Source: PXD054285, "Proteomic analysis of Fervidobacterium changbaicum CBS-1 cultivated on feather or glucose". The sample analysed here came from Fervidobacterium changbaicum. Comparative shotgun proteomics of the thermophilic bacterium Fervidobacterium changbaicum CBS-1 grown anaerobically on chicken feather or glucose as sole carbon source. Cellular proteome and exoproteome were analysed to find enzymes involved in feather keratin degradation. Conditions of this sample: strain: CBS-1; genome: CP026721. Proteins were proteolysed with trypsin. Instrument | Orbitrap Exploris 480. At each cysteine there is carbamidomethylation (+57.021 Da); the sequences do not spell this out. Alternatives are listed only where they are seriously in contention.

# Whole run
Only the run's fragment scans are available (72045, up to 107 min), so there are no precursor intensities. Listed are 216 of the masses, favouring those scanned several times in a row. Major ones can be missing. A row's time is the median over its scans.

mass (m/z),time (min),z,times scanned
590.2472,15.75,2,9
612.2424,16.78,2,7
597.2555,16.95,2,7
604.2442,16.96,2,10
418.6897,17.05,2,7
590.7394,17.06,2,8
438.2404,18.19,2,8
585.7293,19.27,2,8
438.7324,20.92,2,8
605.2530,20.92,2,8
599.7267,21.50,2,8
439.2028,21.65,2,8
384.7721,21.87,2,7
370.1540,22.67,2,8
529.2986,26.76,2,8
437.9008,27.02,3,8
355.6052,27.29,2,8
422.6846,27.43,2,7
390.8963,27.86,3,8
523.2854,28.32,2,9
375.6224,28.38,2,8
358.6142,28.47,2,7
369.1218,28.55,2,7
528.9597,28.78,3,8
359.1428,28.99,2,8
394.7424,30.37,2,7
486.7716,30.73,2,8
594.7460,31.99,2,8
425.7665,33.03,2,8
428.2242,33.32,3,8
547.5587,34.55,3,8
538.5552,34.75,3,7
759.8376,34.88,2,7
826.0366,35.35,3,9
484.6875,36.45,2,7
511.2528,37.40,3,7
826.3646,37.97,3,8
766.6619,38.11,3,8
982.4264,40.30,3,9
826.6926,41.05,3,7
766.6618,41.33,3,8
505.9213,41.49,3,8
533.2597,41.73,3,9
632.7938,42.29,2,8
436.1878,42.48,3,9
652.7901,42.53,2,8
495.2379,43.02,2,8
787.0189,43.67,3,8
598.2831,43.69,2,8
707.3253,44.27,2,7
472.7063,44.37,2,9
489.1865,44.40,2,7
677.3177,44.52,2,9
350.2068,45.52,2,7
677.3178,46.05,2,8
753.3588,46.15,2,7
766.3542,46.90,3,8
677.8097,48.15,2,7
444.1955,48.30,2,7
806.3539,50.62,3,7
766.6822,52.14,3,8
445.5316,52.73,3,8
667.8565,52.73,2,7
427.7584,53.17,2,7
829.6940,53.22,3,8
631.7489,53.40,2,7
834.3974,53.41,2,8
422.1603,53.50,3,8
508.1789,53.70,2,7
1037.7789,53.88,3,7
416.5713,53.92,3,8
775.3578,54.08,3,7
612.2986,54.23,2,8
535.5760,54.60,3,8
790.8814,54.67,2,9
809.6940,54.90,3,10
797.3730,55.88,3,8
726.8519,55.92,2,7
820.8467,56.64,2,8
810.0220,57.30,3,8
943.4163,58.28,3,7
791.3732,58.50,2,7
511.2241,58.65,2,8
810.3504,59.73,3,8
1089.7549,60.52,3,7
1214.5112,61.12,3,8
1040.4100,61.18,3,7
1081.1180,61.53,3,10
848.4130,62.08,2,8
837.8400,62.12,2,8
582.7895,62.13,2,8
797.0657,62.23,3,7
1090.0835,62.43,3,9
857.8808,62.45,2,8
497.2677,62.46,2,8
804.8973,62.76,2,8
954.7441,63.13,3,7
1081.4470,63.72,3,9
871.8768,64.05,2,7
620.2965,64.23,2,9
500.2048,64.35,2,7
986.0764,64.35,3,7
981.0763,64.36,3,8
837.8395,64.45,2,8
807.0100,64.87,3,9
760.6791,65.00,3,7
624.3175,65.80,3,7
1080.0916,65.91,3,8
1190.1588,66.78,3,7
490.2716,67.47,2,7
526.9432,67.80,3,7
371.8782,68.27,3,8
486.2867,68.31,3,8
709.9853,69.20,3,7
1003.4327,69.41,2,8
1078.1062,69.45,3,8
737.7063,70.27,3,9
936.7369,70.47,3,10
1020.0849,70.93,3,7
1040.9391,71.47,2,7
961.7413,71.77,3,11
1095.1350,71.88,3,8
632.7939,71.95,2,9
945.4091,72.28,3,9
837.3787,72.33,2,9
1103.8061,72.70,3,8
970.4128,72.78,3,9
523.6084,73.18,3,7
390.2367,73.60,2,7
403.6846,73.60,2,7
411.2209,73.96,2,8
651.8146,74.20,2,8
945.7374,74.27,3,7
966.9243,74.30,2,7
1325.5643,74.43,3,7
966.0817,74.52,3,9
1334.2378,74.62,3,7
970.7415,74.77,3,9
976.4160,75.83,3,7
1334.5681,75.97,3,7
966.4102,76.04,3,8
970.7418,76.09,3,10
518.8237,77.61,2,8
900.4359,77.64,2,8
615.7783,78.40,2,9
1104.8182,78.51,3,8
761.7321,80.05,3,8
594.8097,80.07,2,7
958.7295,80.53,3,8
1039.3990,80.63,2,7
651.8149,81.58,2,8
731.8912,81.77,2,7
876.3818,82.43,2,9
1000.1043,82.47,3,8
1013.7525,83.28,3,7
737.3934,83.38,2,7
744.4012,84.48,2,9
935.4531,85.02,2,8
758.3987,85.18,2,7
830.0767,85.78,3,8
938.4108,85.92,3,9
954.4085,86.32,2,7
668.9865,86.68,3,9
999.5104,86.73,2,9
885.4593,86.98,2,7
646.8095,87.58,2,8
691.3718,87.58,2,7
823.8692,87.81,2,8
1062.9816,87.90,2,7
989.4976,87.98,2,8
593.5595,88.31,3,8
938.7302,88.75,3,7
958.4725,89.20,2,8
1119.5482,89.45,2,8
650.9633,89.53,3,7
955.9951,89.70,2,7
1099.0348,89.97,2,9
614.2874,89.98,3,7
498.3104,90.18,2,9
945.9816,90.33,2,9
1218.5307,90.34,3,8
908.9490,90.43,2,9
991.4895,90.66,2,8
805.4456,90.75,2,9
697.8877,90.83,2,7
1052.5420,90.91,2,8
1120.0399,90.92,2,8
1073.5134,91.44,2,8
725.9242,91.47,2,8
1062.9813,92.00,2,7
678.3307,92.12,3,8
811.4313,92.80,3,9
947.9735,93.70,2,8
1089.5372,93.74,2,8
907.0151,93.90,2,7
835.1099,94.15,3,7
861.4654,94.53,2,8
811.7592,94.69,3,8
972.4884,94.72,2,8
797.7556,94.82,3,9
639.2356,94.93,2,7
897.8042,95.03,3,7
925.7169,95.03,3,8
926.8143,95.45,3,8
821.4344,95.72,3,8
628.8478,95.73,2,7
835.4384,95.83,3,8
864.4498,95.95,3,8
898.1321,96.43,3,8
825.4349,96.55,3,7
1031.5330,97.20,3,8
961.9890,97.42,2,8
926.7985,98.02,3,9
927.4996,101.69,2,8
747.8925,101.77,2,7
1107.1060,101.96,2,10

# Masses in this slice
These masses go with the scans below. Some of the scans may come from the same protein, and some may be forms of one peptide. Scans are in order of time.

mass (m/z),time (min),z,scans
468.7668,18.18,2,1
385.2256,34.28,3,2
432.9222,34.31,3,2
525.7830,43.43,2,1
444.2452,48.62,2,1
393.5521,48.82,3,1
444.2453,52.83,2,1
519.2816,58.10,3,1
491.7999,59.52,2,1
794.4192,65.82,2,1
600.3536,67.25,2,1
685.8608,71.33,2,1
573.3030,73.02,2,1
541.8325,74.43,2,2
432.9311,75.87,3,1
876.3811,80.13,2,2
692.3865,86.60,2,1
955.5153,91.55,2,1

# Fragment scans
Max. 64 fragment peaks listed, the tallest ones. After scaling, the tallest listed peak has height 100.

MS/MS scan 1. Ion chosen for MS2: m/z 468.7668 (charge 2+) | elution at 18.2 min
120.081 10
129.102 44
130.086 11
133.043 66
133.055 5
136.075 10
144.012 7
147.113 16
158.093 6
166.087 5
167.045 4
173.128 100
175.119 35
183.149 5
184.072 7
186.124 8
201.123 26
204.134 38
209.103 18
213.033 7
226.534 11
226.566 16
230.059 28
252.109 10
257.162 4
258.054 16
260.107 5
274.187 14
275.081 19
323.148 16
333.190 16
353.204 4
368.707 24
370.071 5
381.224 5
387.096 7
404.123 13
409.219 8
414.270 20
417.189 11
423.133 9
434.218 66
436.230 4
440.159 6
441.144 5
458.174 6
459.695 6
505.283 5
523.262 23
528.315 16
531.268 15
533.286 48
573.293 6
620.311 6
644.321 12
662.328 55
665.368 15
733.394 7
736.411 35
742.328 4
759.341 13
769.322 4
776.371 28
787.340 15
First choice: SIAHNPIGK (0.99)
Source protein: CBS domain-containing protein (CBS1_02910, A0ABX5QR05)
Fragment ions:
120.081 10 none
129.102 44 y1-H2O
130.086 11 y1-NH3
133.043 66 none
133.055 5 none
136.075 10 none
144.012 7 none
147.113 16 y1
158.093 6 none
166.087 5 none
167.045 4 none
173.128 100 a2
175.119 35 none
183.149 5 none
184.072 7 none
186.124 8 y2-H2O
201.123 26 b2
204.134 38 y2
209.103 18 none
213.033 7 none
226.534 11 none
226.566 16 none
230.059 28 none
252.109 10 none
257.162 4 none
258.054 16 none
260.107 5 none
274.187 14 none
275.081 19 none
323.148 16 int(AHN)
333.190 16 y6²⁺
353.204 4 none
368.707 24 y7²⁺
370.071 5 none
381.224 5 a4
387.096 7 none
404.123 13 none
409.219 8 b4
414.270 20 y4
417.189 11 none
423.133 9 none
434.218 66 none
436.230 4 int(IAHN)
440.159 6 none
441.144 5 none
458.174 6 none
459.695 6 none
505.283 5 none
523.262 23 b5
528.315 16 y5
531.268 15 none
533.286 48 none
573.293 6 none
620.311 6 b6
644.321 12 none
662.328 55 none
665.368 15 y6
733.394 7 b7
736.411 35 y7
742.328 4 none
759.341 13 none
769.322 4 none
776.371 28 none
787.340 15 none

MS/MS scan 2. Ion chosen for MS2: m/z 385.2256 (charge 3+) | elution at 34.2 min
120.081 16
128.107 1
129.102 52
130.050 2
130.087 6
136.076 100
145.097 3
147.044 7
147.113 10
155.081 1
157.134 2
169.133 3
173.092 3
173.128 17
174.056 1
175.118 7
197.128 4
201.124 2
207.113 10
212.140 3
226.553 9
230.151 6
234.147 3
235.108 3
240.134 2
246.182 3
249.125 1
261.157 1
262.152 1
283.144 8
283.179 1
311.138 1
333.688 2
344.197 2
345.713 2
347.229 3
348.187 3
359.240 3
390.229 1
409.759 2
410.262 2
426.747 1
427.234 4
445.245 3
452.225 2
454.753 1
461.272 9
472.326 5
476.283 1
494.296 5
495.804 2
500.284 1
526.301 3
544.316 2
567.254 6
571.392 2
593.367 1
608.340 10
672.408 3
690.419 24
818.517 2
First choice: YATKPVFTVK (0.99)
Source protein: CBS domain-containing protein (CBS1_02910, A0ABX5QR05)
Fragment ions:
120.081 16 imm F
128.107 1 none
129.102 52 y1-H2O
130.050 2 none
130.087 6 y1-NH3
136.076 100 imm Y
145.097 3 int(AT-CO)
147.044 7 none
147.113 10 y1
155.081 1 int(AT-H2O)
157.134 2 none
169.133 3 int(PV-CO)
173.092 3 int(AT)
173.128 17 int(TV-CO)
174.056 1 none
175.118 7 none
197.128 4 int(PV)
201.124 2 int(TV)
207.113 10 a2
212.140 3 int(TK-H2O)
226.553 9 none
230.151 6 int(TK)
234.147 3 none
235.108 3 b2
240.134 2 none
246.182 3 y2
249.125 1 int(FT)
261.157 1 none
262.152 1 none
283.144 8 none
283.179 1 none
311.138 1 none
333.688 2 none
344.197 2 int(PVF)
345.713 2 y6²⁺
347.229 3 y3
348.187 3 none
359.240 3 none
390.229 1 none
409.759 2 y7²⁺
410.262 2 none
426.747 1 none
427.234 4 none
445.245 3 int(PVFT)
452.225 2 none
454.753 1 none
461.272 9 none
472.326 5 none
476.283 1 y4-H2O
494.296 5 y4
495.804 2 y9²⁺
500.284 1 none
526.301 3 none
544.316 2 int(PVFTV)
567.254 6 none
571.392 2 none
593.367 1 y5
608.340 10 none
672.408 3 y6-H2O
690.419 24 y6
818.517 2 y7

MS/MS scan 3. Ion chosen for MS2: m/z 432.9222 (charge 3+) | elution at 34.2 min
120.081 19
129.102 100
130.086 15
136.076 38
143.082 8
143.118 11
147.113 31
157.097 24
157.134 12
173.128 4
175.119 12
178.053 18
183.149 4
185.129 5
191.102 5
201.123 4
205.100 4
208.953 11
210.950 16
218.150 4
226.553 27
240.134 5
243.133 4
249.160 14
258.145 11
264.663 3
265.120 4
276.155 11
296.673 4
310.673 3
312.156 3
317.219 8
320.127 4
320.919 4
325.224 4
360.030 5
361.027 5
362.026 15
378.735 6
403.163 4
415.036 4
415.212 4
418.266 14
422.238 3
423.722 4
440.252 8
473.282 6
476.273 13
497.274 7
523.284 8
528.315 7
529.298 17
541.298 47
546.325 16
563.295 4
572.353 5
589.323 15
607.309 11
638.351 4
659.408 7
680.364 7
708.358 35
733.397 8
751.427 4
First choice: KPVDTPLQTGLK (0.99)
Source protein: ATP synthase subunit alpha (atpA, A0ABX5QU66)
Fragment ions:
120.081 19 none
129.102 100 y1-H2O
130.086 15 y1-NH3
136.076 38 none
143.082 8 none
143.118 11 none
147.113 31 y1
157.097 24 none
157.134 12 none
173.128 4 none
175.119 12 none
178.053 18 none
183.149 4 none
185.129 5 none
191.102 5 none
201.123 4 y4-NH3²⁺
205.100 4 none
208.953 11 none
210.950 16 none
218.150 4 none
226.553 27 none
240.134 5 none
243.133 4 none
249.160 14 none
258.145 11 none
264.663 3 y5-H2O²⁺
265.120 4 none
276.155 11 none
296.673 4 none
310.673 3 b6-H2O²⁺
312.156 3 int(PVD)
317.219 8 y3
320.127 4 none
320.919 4 none
325.224 4 b3
360.030 5 none
361.027 5 none
362.026 15 none
378.735 6 y7²⁺
403.163 4 none
415.036 4 none
415.212 4 none
418.266 14 y4
422.238 3 b4-H2O
423.722 4 none
440.252 8 b4
473.282 6 none
476.273 13 none
497.274 7 int(PLQTG)
523.284 8 b5-H2O
528.315 7 y5-H2O
529.298 17 y5-NH3
541.298 47 b5
546.325 16 y5
563.295 4 none
572.353 5 none
589.323 15 none
607.309 11 none
638.351 4 b6
659.408 7 y6
680.364 7 none
708.358 35 none
733.397 8 none
751.427 4 b7

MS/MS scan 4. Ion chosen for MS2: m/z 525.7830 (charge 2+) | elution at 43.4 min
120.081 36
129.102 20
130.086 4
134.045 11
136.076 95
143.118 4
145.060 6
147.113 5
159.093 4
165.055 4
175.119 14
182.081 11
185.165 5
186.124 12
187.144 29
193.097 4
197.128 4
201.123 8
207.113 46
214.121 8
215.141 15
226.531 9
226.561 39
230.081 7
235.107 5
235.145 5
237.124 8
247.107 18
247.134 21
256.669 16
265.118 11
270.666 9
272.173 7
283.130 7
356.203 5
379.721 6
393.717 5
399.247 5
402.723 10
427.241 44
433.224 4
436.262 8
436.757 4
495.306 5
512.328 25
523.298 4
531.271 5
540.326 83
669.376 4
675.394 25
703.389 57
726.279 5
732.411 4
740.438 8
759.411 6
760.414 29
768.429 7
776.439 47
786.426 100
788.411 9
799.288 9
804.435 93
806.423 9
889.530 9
First choice: no peptide assigned

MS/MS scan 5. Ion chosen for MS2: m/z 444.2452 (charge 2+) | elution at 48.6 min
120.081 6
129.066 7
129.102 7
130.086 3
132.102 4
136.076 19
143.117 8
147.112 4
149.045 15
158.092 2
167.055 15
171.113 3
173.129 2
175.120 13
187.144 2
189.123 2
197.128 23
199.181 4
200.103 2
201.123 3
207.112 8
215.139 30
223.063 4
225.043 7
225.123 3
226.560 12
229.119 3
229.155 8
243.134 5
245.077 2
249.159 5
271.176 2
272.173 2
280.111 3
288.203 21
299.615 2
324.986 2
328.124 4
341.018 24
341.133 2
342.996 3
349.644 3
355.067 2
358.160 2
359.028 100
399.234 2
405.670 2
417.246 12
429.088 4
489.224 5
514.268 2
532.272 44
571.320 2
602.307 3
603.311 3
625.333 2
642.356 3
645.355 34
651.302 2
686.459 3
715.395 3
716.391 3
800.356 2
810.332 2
First choice: EILDEIR (0.50) or EIIDEIR (0.50)
I/L variants: identical fragment masses.
Source protein: ATP synthase subunit alpha (atpA, A0ABX5QU66)
Fragment ions, assuming the first:
120.081 6 none
129.066 7 none
129.102 7 none
130.086 3 none
132.102 4 none
136.076 19 none
143.117 8 none
147.112 4 none
149.045 15 none
158.092 2 y1-NH3
167.055 15 none
171.113 3 none
173.129 2 none
175.120 13 y1
187.144 2 none
189.123 2 none
197.128 23 none
199.181 4 none
200.103 2 none
201.123 3 none
207.112 8 none
215.139 30 a2
223.063 4 none
225.043 7 none
225.123 3 b2-H2O
226.560 12 none
229.119 3 none
229.155 8 none
243.134 5 b2
245.077 2 none
249.159 5 none
271.176 2 y2-NH3
272.173 2 none
280.111 3 none
288.203 21 y2
299.615 2 none
324.986 2 none
328.124 4 none
341.018 24 none
341.133 2 none
342.996 3 none
349.644 3 none
355.067 2 none
358.160 2 int(LDE)
359.028 100 none
399.234 2 y3-H2O
405.670 2 none
417.246 12 y3
429.088 4 none
489.224 5 none
514.268 2 none
532.272 44 y4
571.320 2 none
602.307 3 none
603.311 3 none
625.333 2 none
642.356 3 none
645.355 34 y5
651.302 2 none
686.459 3 none
715.395 3 none
716.391 3 none
800.356 2 none
810.332 2 none

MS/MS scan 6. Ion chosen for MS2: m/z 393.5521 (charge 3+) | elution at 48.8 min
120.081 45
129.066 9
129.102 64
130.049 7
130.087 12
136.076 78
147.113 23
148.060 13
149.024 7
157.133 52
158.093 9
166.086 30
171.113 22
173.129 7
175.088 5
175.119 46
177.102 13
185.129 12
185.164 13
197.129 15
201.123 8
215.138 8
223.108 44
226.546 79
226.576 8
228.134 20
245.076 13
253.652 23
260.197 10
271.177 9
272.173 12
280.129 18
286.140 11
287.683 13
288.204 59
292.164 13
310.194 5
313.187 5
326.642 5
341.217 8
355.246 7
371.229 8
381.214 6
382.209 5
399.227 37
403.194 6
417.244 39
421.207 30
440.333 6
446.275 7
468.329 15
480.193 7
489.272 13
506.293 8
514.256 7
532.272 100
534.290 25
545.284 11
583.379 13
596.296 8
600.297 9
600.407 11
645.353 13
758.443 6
First choice: YKEILDEIR (0.99)
Source protein: ATP synthase subunit alpha (atpA, A0ABX5QU66)
Fragment ions:
120.081 45 none
129.066 9 none
129.102 64 none
130.049 7 none
130.087 12 none
136.076 78 imm Y
147.113 23 none
148.060 13 none
149.024 7 none
157.133 52 none
158.093 9 y1-NH3
166.086 30 none
171.113 22 none
173.129 7 none
175.088 5 none
175.119 46 y1
177.102 13 none
185.129 12 none
185.164 13 none
197.129 15 none
201.123 8 none
215.138 8 none
223.108 44 none
226.546 79 none
226.576 8 none
228.134 20 none
245.076 13 none
253.652 23 none
260.197 10 none
271.177 9 y2-NH3
272.173 12 none
280.129 18 none
286.140 11 none
287.683 13 none
288.204 59 y2
292.164 13 b2
310.194 5 none
313.187 5 none
326.642 5 none
341.217 8 none
355.246 7 none
371.229 8 int(KEI)
381.214 6 none
382.209 5 none
399.227 37 none
403.194 6 b3-H2O
417.244 39 y3
421.207 30 b3
440.333 6 none
446.275 7 none
468.329 15 none
480.193 7 none
489.272 13 none
506.293 8 a4
514.256 7 y4-H2O
532.272 100 y4
534.290 25 b4
545.284 11 none
583.379 13 none
596.296 8 none
600.297 9 none
600.407 11 none
645.353 13 y5
758.443 6 y6

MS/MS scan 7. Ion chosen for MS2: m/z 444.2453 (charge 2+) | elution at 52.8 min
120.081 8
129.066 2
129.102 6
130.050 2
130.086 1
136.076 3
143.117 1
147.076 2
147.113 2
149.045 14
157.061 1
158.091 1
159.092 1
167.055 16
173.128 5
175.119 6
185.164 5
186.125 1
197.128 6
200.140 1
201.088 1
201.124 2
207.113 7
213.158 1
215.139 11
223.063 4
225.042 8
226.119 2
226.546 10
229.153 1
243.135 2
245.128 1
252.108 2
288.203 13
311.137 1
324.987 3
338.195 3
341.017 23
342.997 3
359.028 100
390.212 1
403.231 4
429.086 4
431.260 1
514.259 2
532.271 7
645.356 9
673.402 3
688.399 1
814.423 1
First choice: EILDEIR (0.45) or EIIDEIR (0.45)
I/L variants: identical fragment masses.
Source protein: ATP synthase subunit alpha (atpA, A0ABX5QU66)
Fragment ions, assuming the first:
120.081 8 none
129.066 2 none
129.102 6 none
130.050 2 none
130.086 1 none
136.076 3 none
143.117 1 none
147.076 2 none
147.113 2 none
149.045 14 none
157.061 1 none
158.091 1 y1-NH3
159.092 1 none
167.055 16 none
173.128 5 none
175.119 6 y1
185.164 5 none
186.125 1 none
197.128 6 none
200.140 1 none
201.088 1 none
201.124 2 none
207.113 7 none
213.158 1 none
215.139 11 a2
223.063 4 none
225.042 8 none
226.119 2 none
226.546 10 none
229.153 1 none
243.135 2 b2
245.128 1 none
252.108 2 none
288.203 13 y2
311.137 1 none
324.987 3 none
338.195 3 none
341.017 23 none
342.997 3 none
359.028 100 none
390.212 1 none
403.231 4 none
429.086 4 none
431.260 1 none
514.259 2 y4-H2O
532.271 7 y4
645.356 9 y5
673.402 3 none
688.399 1 none
814.423 1 none

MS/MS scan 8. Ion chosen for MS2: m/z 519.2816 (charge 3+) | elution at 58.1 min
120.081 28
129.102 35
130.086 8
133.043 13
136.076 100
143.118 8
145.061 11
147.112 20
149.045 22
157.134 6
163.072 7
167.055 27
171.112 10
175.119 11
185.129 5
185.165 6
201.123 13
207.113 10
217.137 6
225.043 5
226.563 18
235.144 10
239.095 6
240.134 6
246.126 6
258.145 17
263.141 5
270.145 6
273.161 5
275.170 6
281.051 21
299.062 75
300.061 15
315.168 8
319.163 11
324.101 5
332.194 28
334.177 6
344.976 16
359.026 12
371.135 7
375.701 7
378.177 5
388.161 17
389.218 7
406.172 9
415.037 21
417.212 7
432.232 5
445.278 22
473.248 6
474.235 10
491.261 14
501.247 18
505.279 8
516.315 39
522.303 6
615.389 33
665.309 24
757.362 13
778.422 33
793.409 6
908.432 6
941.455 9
First choice: GKGVYCIYVAIGQK (0.99)
Source protein: ATP synthase subunit alpha (atpA, A0ABX5QU66)
Fragment ions:
120.081 28 none
129.102 35 y1-H2O
130.086 8 y1-NH3
133.043 13 imm C(cam)
136.076 100 imm Y
143.118 8 none
145.061 11 none
147.112 20 y1
149.045 22 none
157.134 6 none
163.072 7 none
167.055 27 none
171.112 10 none
175.119 11 none
185.129 5 none
185.165 6 none
201.123 13 none
207.113 10 none
217.137 6 none
225.043 5 none
226.563 18 none
235.144 10 none
239.095 6 none
240.134 6 none
246.126 6 none
258.145 17 y2-NH3
263.141 5 none
270.145 6 none
273.161 5 none
275.170 6 y2
281.051 21 none
299.062 75 none
300.061 15 none
315.168 8 y3-NH3
319.163 11 none
324.101 5 none
332.194 28 y3
334.177 6 int(YVA)
344.976 16 none
359.026 12 none
371.135 7 none
375.701 7 none
378.177 5 none
388.161 17 none
389.218 7 none
406.172 9 none
415.037 21 none
417.212 7 none
432.232 5 none
445.278 22 y4
473.248 6 none
474.235 10 none
491.261 14 none
501.247 18 none
505.279 8 b5
516.315 39 y5
522.303 6 none
615.389 33 y6
665.309 24 b6
757.362 13 none
778.422 33 precursor²⁺
793.409 6 none
908.432 6 none
941.455 9 b8

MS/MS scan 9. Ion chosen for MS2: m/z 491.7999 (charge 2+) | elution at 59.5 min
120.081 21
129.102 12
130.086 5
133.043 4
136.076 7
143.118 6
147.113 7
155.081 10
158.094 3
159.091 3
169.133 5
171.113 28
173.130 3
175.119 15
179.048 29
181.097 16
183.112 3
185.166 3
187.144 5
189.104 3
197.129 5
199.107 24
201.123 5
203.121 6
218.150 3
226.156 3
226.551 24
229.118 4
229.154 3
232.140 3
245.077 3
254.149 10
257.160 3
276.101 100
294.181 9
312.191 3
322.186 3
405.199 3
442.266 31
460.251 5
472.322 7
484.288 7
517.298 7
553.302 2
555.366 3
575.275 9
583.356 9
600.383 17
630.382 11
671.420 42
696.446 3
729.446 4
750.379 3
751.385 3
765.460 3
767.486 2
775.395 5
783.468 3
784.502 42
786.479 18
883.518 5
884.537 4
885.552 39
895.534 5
First choice: VPGVLGEIAK (0.99)
Source protein: Aspartokinase (CBS1_05805, A0ABX5QSJ0)
Fragment ions:
120.081 21 none
129.102 12 y1-H2O
130.086 5 y1-NH3
133.043 4 none
136.076 7 none
143.118 6 none
147.113 7 y1
155.081 10 none
158.094 3 none
159.091 3 none
169.133 5 a2
171.113 28 none
173.130 3 none
175.119 15 none
179.048 29 none
181.097 16 none
183.112 3 none
185.166 3 none
187.144 5 none
189.104 3 none
197.129 5 b2
199.107 24 none
201.123 5 y2-NH3
203.121 6 none
218.150 3 y2
226.156 3 a3
226.551 24 none
229.118 4 none
229.154 3 none
232.140 3 none
245.077 3 none
254.149 10 b3
257.160 3 none
276.101 100 none
294.181 9 none
312.191 3 none
322.186 3 none
405.199 3 none
442.266 31 y9²⁺
460.251 5 none
472.322 7 none
484.288 7 none
517.298 7 y5
553.302 2 none
555.366 3 none
575.275 9 none
583.356 9 none
600.383 17 none
630.382 11 y6
671.420 42 none
696.446 3 none
729.446 4 y7
750.379 3 none
751.385 3 none
765.460 3 none
767.486 2 none
775.395 5 none
783.468 3 none
784.502 42 none
786.479 18 y8
883.518 5 y9
884.537 4 none
885.552 39 none
895.534 5 none
Apparently also in the isolation window: VRVEVISIDEVGR, 3+, precursor 490.95. Ions: 175.119: y1 | 232.140: y2 | 460.251: y4 | 484.288: b4 | 575.275: y5 | 583.356: b5 | 775.395: y7 | 783.468: b7

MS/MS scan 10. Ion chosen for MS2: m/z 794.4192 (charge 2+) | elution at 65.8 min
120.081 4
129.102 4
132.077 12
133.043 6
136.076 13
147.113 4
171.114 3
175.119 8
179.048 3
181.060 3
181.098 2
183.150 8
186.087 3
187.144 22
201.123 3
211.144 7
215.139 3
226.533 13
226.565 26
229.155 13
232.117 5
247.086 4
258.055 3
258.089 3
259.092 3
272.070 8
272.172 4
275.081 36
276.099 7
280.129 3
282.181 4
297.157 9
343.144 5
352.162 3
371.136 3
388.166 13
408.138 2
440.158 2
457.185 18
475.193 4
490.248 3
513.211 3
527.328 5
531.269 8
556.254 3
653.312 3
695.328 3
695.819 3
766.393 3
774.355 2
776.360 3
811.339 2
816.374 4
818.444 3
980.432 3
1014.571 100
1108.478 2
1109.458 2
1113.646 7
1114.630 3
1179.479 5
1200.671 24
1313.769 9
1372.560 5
First choice: NCISVPVYQPVGVR (0.99)
Fragment ions:
120.081 4 none
129.102 4 none
132.077 12 none
133.043 6 imm C(cam)
136.076 13 imm Y
147.113 4 none
171.114 3 none
175.119 8 y1
179.048 3 none
181.060 3 none
181.098 2 none
183.150 8 none
186.087 3 none
187.144 22 none
201.123 3 int(IS)
211.144 7 none
215.139 3 none
226.533 13 none
226.565 26 none
229.155 13 none
232.117 5 none
247.086 4 a2
258.055 3 b2-NH3
258.089 3 none
259.092 3 none
272.070 8 none
272.172 4 none
275.081 36 b2
276.099 7 none
280.129 3 none
282.181 4 none
297.157 9 none
343.144 5 none
352.162 3 none
371.136 3 b3-NH3
388.166 13 b3
408.138 2 none
440.158 2 none
457.185 18 b4-H2O
475.193 4 b4
490.248 3 none
513.211 3 none
527.328 5 y5
531.269 8 none
556.254 3 b5-H2O
653.312 3 b6-H2O
695.328 3 none
695.819 3 none
766.393 3 none
774.355 2 none
776.360 3 none
811.339 2 none
816.374 4 none
818.444 3 y7
980.432 3 none
1014.571 100 y9
1108.478 2 none
1109.458 2 none
1113.646 7 y10
1114.630 3 none
1179.479 5 none
1200.671 24 y11
1313.769 9 y12
1372.560 5 none

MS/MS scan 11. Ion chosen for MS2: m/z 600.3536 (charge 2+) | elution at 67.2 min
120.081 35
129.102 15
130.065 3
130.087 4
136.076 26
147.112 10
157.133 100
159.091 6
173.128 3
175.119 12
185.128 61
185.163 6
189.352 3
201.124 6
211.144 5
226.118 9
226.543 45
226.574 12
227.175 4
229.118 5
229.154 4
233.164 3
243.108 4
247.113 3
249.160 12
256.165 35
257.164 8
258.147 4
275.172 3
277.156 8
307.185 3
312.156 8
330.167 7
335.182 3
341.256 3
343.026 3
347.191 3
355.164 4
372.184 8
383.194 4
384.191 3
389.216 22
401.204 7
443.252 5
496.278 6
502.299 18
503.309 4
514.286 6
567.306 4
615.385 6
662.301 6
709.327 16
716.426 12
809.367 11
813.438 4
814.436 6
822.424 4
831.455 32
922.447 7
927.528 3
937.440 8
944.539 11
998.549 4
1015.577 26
First choice: AIAIDTIINQK (0.99)
Source protein: ATP synthase subunit alpha (atpA, A0ABX5QU66)
Fragment ions:
120.081 35 none
129.102 15 y1-H2O
130.065 3 none
130.087 4 y1-NH3
136.076 26 none
147.112 10 y1
157.133 100 a2
159.091 6 none
173.128 3 none
175.119 12 none
185.128 61 b2
185.163 6 none
189.352 3 none
201.124 6 int(ID-CO)
211.144 5 none
226.118 9 none
226.543 45 none
226.574 12 none
227.175 4 int(II)
229.118 5 int(ID)
229.154 4 none
233.164 3 none
243.108 4 int(NQ)
247.113 3 none
249.160 12 none
256.165 35 b3
257.164 8 none
258.147 4 y2-NH3
275.172 3 y2
277.156 8 none
307.185 3 none
312.156 8 int(IDT-H2O)
330.167 7 int(IDT)
335.182 3 none
341.256 3 none
343.026 3 none
347.191 3 none
355.164 4 none
372.184 8 y3-NH3
383.194 4 none
384.191 3 none
389.216 22 y3
401.204 7 int(AIDT)
443.252 5 int(IDTI)
496.278 6 none
502.299 18 y4
503.309 4 none
514.286 6 none
567.306 4 b6-H2O
615.385 6 y5
662.301 6 none
709.327 16 none
716.426 12 y6
809.367 11 none
813.438 4 y7-H2O
814.436 6 y7-NH3
822.424 4 none
831.455 32 y7
922.447 7 none
927.528 3 y8-NH3
937.440 8 none
944.539 11 y8
998.549 4 y9-NH3
1015.577 26 y9

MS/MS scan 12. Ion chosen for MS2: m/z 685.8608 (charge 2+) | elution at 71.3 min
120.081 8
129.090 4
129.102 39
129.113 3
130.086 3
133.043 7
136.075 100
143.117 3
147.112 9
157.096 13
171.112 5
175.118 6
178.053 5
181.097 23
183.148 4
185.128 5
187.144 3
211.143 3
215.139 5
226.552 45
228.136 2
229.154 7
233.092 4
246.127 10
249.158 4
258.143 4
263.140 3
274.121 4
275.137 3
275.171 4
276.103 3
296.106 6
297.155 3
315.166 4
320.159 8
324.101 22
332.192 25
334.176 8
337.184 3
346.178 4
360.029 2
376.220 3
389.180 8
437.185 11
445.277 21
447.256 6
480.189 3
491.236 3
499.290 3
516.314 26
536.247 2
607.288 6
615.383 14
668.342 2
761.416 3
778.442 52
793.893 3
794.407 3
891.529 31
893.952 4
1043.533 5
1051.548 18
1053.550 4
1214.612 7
Against scan 8, the neutral mass is about 185.12 Da lighter. The peaks in common include scan 8's y1, y2, y3, y4, y5 and y6. Shifted by that mass: that scan's b5 to 320.159 (b3 here), b6 to 480.189 (b4 here).
First choice: GVYCIYVAIGQK (0.99)
Source protein: ATP synthase subunit alpha (atpA, A0ABX5QU66)
Fragment ions:
120.081 8 none
129.090 4 none
129.102 39 a2
129.113 3 none
130.086 3 y1-NH3
133.043 7 imm C(cam)
136.075 100 imm Y
143.117 3 int(VA-CO)
147.112 9 y1
157.096 13 b2
171.112 5 int(VA)
175.118 6 none
178.053 5 none
181.097 23 none
183.148 4 none
185.128 5 int(AI)
187.144 3 none
211.143 3 none
215.139 5 none
226.552 45 none
228.136 2 none
229.154 7 none
233.092 4 none
246.127 10 int(CI-CO)
249.158 4 none
258.143 4 y2-NH3
263.140 3 int(VY)
274.121 4 int(CI)
275.137 3 none
275.171 4 y2
276.103 3 none
296.106 6 int(YC-CO)
297.155 3 none
315.166 4 y3-NH3
320.159 8 b3
324.101 22 int(YC)
332.192 25 y3
334.176 8 int(YVA)
337.184 3 none
346.178 4 none
360.029 2 none
376.220 3 int(IYV)
389.180 8 none
437.185 11 int(YCI)
445.277 21 y4
447.256 6 int(IYVA)
480.189 3 b4
491.236 3 none
499.290 3 y5-NH3
516.314 26 y5
536.247 2 none
607.288 6 none
615.383 14 y6
668.342 2 none
761.416 3 y7-NH3
778.442 52 y7
793.893 3 none
794.407 3 none
891.529 31 y8
893.952 4 none
1043.533 5 none
1051.548 18 y9
1053.550 4 none
1214.612 7 y10

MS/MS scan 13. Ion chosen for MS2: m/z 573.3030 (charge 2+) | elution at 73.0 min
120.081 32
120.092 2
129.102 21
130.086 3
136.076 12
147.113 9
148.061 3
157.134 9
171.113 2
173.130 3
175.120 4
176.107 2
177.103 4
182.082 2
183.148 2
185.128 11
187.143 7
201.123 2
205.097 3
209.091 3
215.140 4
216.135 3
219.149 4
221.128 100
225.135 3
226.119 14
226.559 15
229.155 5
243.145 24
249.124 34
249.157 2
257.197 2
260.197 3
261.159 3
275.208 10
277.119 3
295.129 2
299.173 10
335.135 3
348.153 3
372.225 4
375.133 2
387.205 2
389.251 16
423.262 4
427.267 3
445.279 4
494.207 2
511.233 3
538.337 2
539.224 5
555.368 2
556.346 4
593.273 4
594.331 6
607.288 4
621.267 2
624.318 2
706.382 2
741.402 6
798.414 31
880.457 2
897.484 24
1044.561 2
First choice: TFVGFGNYIK (0.99)
Source protein: Sugar ABC transporter permease (CBS1_03600, A0ABX5QS18)
Fragment ions:
120.081 32 imm F
120.092 2 none
129.102 21 y1-H2O
130.086 3 y1-NH3
136.076 12 imm Y
147.113 9 y1
148.061 3 none
157.134 9 none
171.113 2 none
173.130 3 none
175.120 4 none
176.107 2 none
177.103 4 int(GF-CO)
182.082 2 none
183.148 2 none
185.128 11 none
187.143 7 none
201.123 2 none
205.097 3 int(GF)
209.091 3 none
215.140 4 none
216.135 3 none
219.149 4 none
221.128 100 a2
225.135 3 none
226.119 14 none
226.559 15 none
229.155 5 none
243.145 24 none
249.124 34 b2
249.157 2 none
257.197 2 none
260.197 3 y2
261.159 3 none
275.208 10 none
277.119 3 none
295.129 2 none
299.173 10 none
335.135 3 int(GNY)
348.153 3 none
372.225 4 none
375.133 2 none
387.205 2 b4-H2O
389.251 16 none
423.262 4 y3
427.267 3 none
445.279 4 none
494.207 2 none
511.233 3 none
538.337 2 none
539.224 5 none
555.368 2 none
556.346 4 none
593.273 4 none
594.331 6 y5
607.288 4 none
621.267 2 none
624.318 2 none
706.382 2 none
741.402 6 y6
798.414 31 y7
880.457 2 y8-NH3
897.484 24 y8
1044.561 2 y9

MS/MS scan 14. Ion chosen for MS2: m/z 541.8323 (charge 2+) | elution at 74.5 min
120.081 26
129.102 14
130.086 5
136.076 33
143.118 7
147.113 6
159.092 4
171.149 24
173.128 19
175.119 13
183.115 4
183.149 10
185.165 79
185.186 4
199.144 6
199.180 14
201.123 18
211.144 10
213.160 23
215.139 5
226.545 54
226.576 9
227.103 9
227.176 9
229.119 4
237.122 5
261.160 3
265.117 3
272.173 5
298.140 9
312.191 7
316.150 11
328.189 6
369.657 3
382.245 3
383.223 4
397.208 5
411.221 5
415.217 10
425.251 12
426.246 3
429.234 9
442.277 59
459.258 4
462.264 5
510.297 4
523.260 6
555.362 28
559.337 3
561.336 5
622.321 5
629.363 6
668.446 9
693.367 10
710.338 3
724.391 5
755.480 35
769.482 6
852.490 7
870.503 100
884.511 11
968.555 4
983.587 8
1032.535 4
First choice: VIDSLIPIGR (0.99)
Source protein: ATP synthase subunit alpha (atpA, A0ABX5QU66)
Fragment ions:
120.081 26 none
129.102 14 none
130.086 5 none
136.076 33 none
143.118 7 none
147.113 6 none
159.092 4 none
171.149 24 none
173.128 19 int(SL-CO)
175.119 13 y1
183.115 4 none
183.149 10 int(IP-CO)
185.165 79 a2
185.186 4 none
199.144 6 none
199.180 14 int(LI-CO)
201.123 18 int(SL)
211.144 10 int(IP)
213.160 23 b2
215.139 5 none
226.545 54 none
226.576 9 none
227.103 9 none
227.176 9 int(LI)
229.119 4 int(ID)
237.122 5 none
261.160 3 none
265.117 3 none
272.173 5 none
298.140 9 int(IDS-H2O)
312.191 7 none
316.150 11 int(IDS)
328.189 6 b3
369.657 3 none
382.245 3 none
383.223 4 none
397.208 5 b4-H2O
411.221 5 none
415.217 10 b4
425.251 12 y4-NH3
426.246 3 none
429.234 9 int(IDSL)
442.277 59 y4
459.258 4 none
462.264 5 none
510.297 4 b5-H2O
523.260 6 none
555.362 28 y5
559.337 3 none
561.336 5 none
622.321 5 none
629.363 6 none
668.446 9 y6
693.367 10 none
710.338 3 none
724.391 5 none
755.480 35 y7
769.482 6 none
852.490 7 y8-H2O
870.503 100 y8
884.511 11 none
968.555 4 none
983.587 8 y9
1032.535 4 none

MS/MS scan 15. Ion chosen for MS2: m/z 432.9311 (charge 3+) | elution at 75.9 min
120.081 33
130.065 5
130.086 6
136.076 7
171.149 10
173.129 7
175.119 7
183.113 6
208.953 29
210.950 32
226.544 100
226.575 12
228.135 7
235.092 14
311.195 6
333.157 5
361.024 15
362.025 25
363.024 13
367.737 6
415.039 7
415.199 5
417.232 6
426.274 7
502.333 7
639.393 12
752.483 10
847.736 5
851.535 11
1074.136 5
First choice: LNAFVLHTLLR (0.99)
Source protein: Aspartokinase (CBS1_05805, A0ABX5QSJ0)
Fragment ions:
120.081 33 imm F
130.065 5 none
130.086 6 none
136.076 7 none
171.149 10 none
173.129 7 none
175.119 7 y1
183.113 6 none
208.953 29 none
210.950 32 none
226.544 100 none
226.575 12 none
228.135 7 b2
235.092 14 none
311.195 6 y5-H2O²⁺
333.157 5 int(NAF)
361.024 15 none
362.025 25 none
363.024 13 none
367.737 6 y6-H2O²⁺
415.039 7 none
415.199 5 none
417.232 6 none
426.274 7 y7²⁺
502.333 7 y4
639.393 12 y5
752.483 10 y6
847.736 5 none
851.535 11 y7
1074.136 5 none

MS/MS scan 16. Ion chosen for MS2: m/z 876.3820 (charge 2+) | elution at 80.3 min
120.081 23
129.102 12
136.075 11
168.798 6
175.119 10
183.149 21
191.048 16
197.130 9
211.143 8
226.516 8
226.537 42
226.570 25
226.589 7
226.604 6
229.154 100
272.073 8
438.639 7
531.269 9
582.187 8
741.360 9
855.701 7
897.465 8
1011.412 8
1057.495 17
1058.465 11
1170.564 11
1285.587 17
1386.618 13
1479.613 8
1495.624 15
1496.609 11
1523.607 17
First choice: unknown

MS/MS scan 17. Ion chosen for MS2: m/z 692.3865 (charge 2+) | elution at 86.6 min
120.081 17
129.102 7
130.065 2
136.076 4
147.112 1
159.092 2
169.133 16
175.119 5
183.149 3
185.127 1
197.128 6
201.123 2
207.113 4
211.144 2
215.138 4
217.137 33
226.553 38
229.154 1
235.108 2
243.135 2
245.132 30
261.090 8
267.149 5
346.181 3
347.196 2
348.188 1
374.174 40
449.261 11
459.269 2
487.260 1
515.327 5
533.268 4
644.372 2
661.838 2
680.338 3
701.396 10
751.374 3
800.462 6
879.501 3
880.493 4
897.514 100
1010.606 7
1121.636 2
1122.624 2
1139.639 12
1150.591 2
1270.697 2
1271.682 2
First choice: IMEIPVGEGLLGR (0.99)
Source protein: ATP synthase subunit alpha (atpA, A0ABX5QU66)
Fragment ions:
120.081 17 none
129.102 7 none
130.065 2 none
136.076 4 none
147.112 1 none
159.092 2 none
169.133 16 int(PV-CO)
175.119 5 y1
183.149 3 int(IP-CO)
185.127 1 none
197.128 6 int(PV)
201.123 2 none
207.113 4 none
211.144 2 int(IP)
215.138 4 int(EI-CO)
217.137 33 a2
226.553 38 none
229.154 1 none
235.108 2 none
243.135 2 int(EI)
245.132 30 b2
261.090 8 int(ME)
267.149 5 none
346.181 3 a3
347.196 2 none
348.188 1 none
374.174 40 b3
449.261 11 y9²⁺
459.269 2 none
487.260 1 b4
515.327 5 y5
533.268 4 none
644.372 2 y6
661.838 2 none
680.338 3 none
701.396 10 y7
751.374 3 none
800.462 6 y8
879.501 3 y9-H2O
880.493 4 y9-NH3
897.514 100 y9
1010.606 7 y10
1121.636 2 y11-H2O
1122.624 2 y11-NH3
1139.639 12 y11
1150.591 2 none
1270.697 2 none
1271.682 2 none

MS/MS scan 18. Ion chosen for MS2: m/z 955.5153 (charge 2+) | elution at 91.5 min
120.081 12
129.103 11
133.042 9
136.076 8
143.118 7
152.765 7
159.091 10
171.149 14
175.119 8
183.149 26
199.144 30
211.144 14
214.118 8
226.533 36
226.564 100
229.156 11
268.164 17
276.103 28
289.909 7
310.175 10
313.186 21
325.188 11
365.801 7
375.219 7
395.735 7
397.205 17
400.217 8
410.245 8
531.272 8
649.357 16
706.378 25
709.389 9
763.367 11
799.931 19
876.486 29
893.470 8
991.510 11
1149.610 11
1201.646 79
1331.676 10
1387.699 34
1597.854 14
First choice: VVNPLGEPLDGLGPIEYK (0.70) or VVNPLGEPIDGLGPIEYK (0.25)
I/L variants: identical fragment masses.
Source protein: ATP synthase subunit alpha (atpA, A0ABX5QU66)
Fragment ions, assuming the first:
120.081 12 none
129.103 11 y1-H2O
133.042 9 none
136.076 8 imm Y
143.118 7 none
152.765 7 none
159.091 10 none
171.149 14 a2
175.119 8 none
183.149 26 int(PL-CO)
199.144 30 b2
211.144 14 int(PL)
214.118 8 int(VN)
226.533 36 none
226.564 100 none
229.156 11 none
268.164 17 int(PLG)
276.103 28 none
289.909 7 none
310.175 10 y2
313.186 21 b3
325.188 11 int(NPL)
365.801 7 none
375.219 7 none
395.735 7 none
397.205 17 none
400.217 8 none
410.245 8 b4
531.272 8 none
649.357 16 y5
706.378 25 y6
709.389 9 b7
763.367 11 none
799.931 19 none
876.486 29 y8
893.470 8 none
991.510 11 y9
1149.610 11 none
1201.646 79 y11
1331.676 10 none
1387.699 34 y13
1597.854 14 y15

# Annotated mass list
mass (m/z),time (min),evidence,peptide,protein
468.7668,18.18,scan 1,SIAHNPIGK,CBS domain-containing protein (A0ABX5QR05)
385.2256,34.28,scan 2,YATKPVFTVK,CBS domain-containing protein (A0ABX5QR05)
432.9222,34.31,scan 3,KPVDTPLQTGLK,atpA
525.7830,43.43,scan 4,unassigned,-
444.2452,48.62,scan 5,EILDEIR (I or L uncertain),atpA
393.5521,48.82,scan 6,YKEILDEIR,atpA
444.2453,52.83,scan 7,EILDEIR (I or L uncertain),atpA
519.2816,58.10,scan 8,GKGVYCIYVAIGQK,atpA
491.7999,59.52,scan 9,VPGVLGEIAK,Aspartokinase (A0ABX5QSJ0)
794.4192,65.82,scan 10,NCISVPVYQPVGVR,-
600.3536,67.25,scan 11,AIAIDTIINQK,atpA
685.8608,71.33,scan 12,GVYCIYVAIGQK,atpA
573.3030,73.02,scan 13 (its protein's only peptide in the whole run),TFVGFGNYIK,Sugar ABC transporter permease (A0ABX5QS18) (rests on one peptide)
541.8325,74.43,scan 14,VIDSLIPIGR,atpA
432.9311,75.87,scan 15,LNAFVLHTLLR,Aspartokinase (A0ABX5QSJ0)
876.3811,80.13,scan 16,unassigned,-
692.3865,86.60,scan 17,IMEIPVGEGLLGR,atpA
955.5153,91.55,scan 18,VVNPLGEPLDGLGPIEYK (I or L uncertain),atpA

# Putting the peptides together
- Scans 1 and 2: 2 peptides of CBS domain-containing protein (CBS1_02910, A0ABX5QR05). These scans cover residues 86-104 of its 156 residues.
- Scans 3, 5, 6, 7, 8, 11, 12, 14, 17 and 18: 9 peptides of ATP synthase subunit alpha (atpA, A0ABX5QU66). These scans cover residues 95-125, 141-162, 178-202 and 469-477 of its 507 residues.
- Scans 9 and 15: 2 peptides of Aspartokinase (CBS1_05805, A0ABX5QSJ0). These scans cover residues 132-142 and 334-343 of its 462 residues.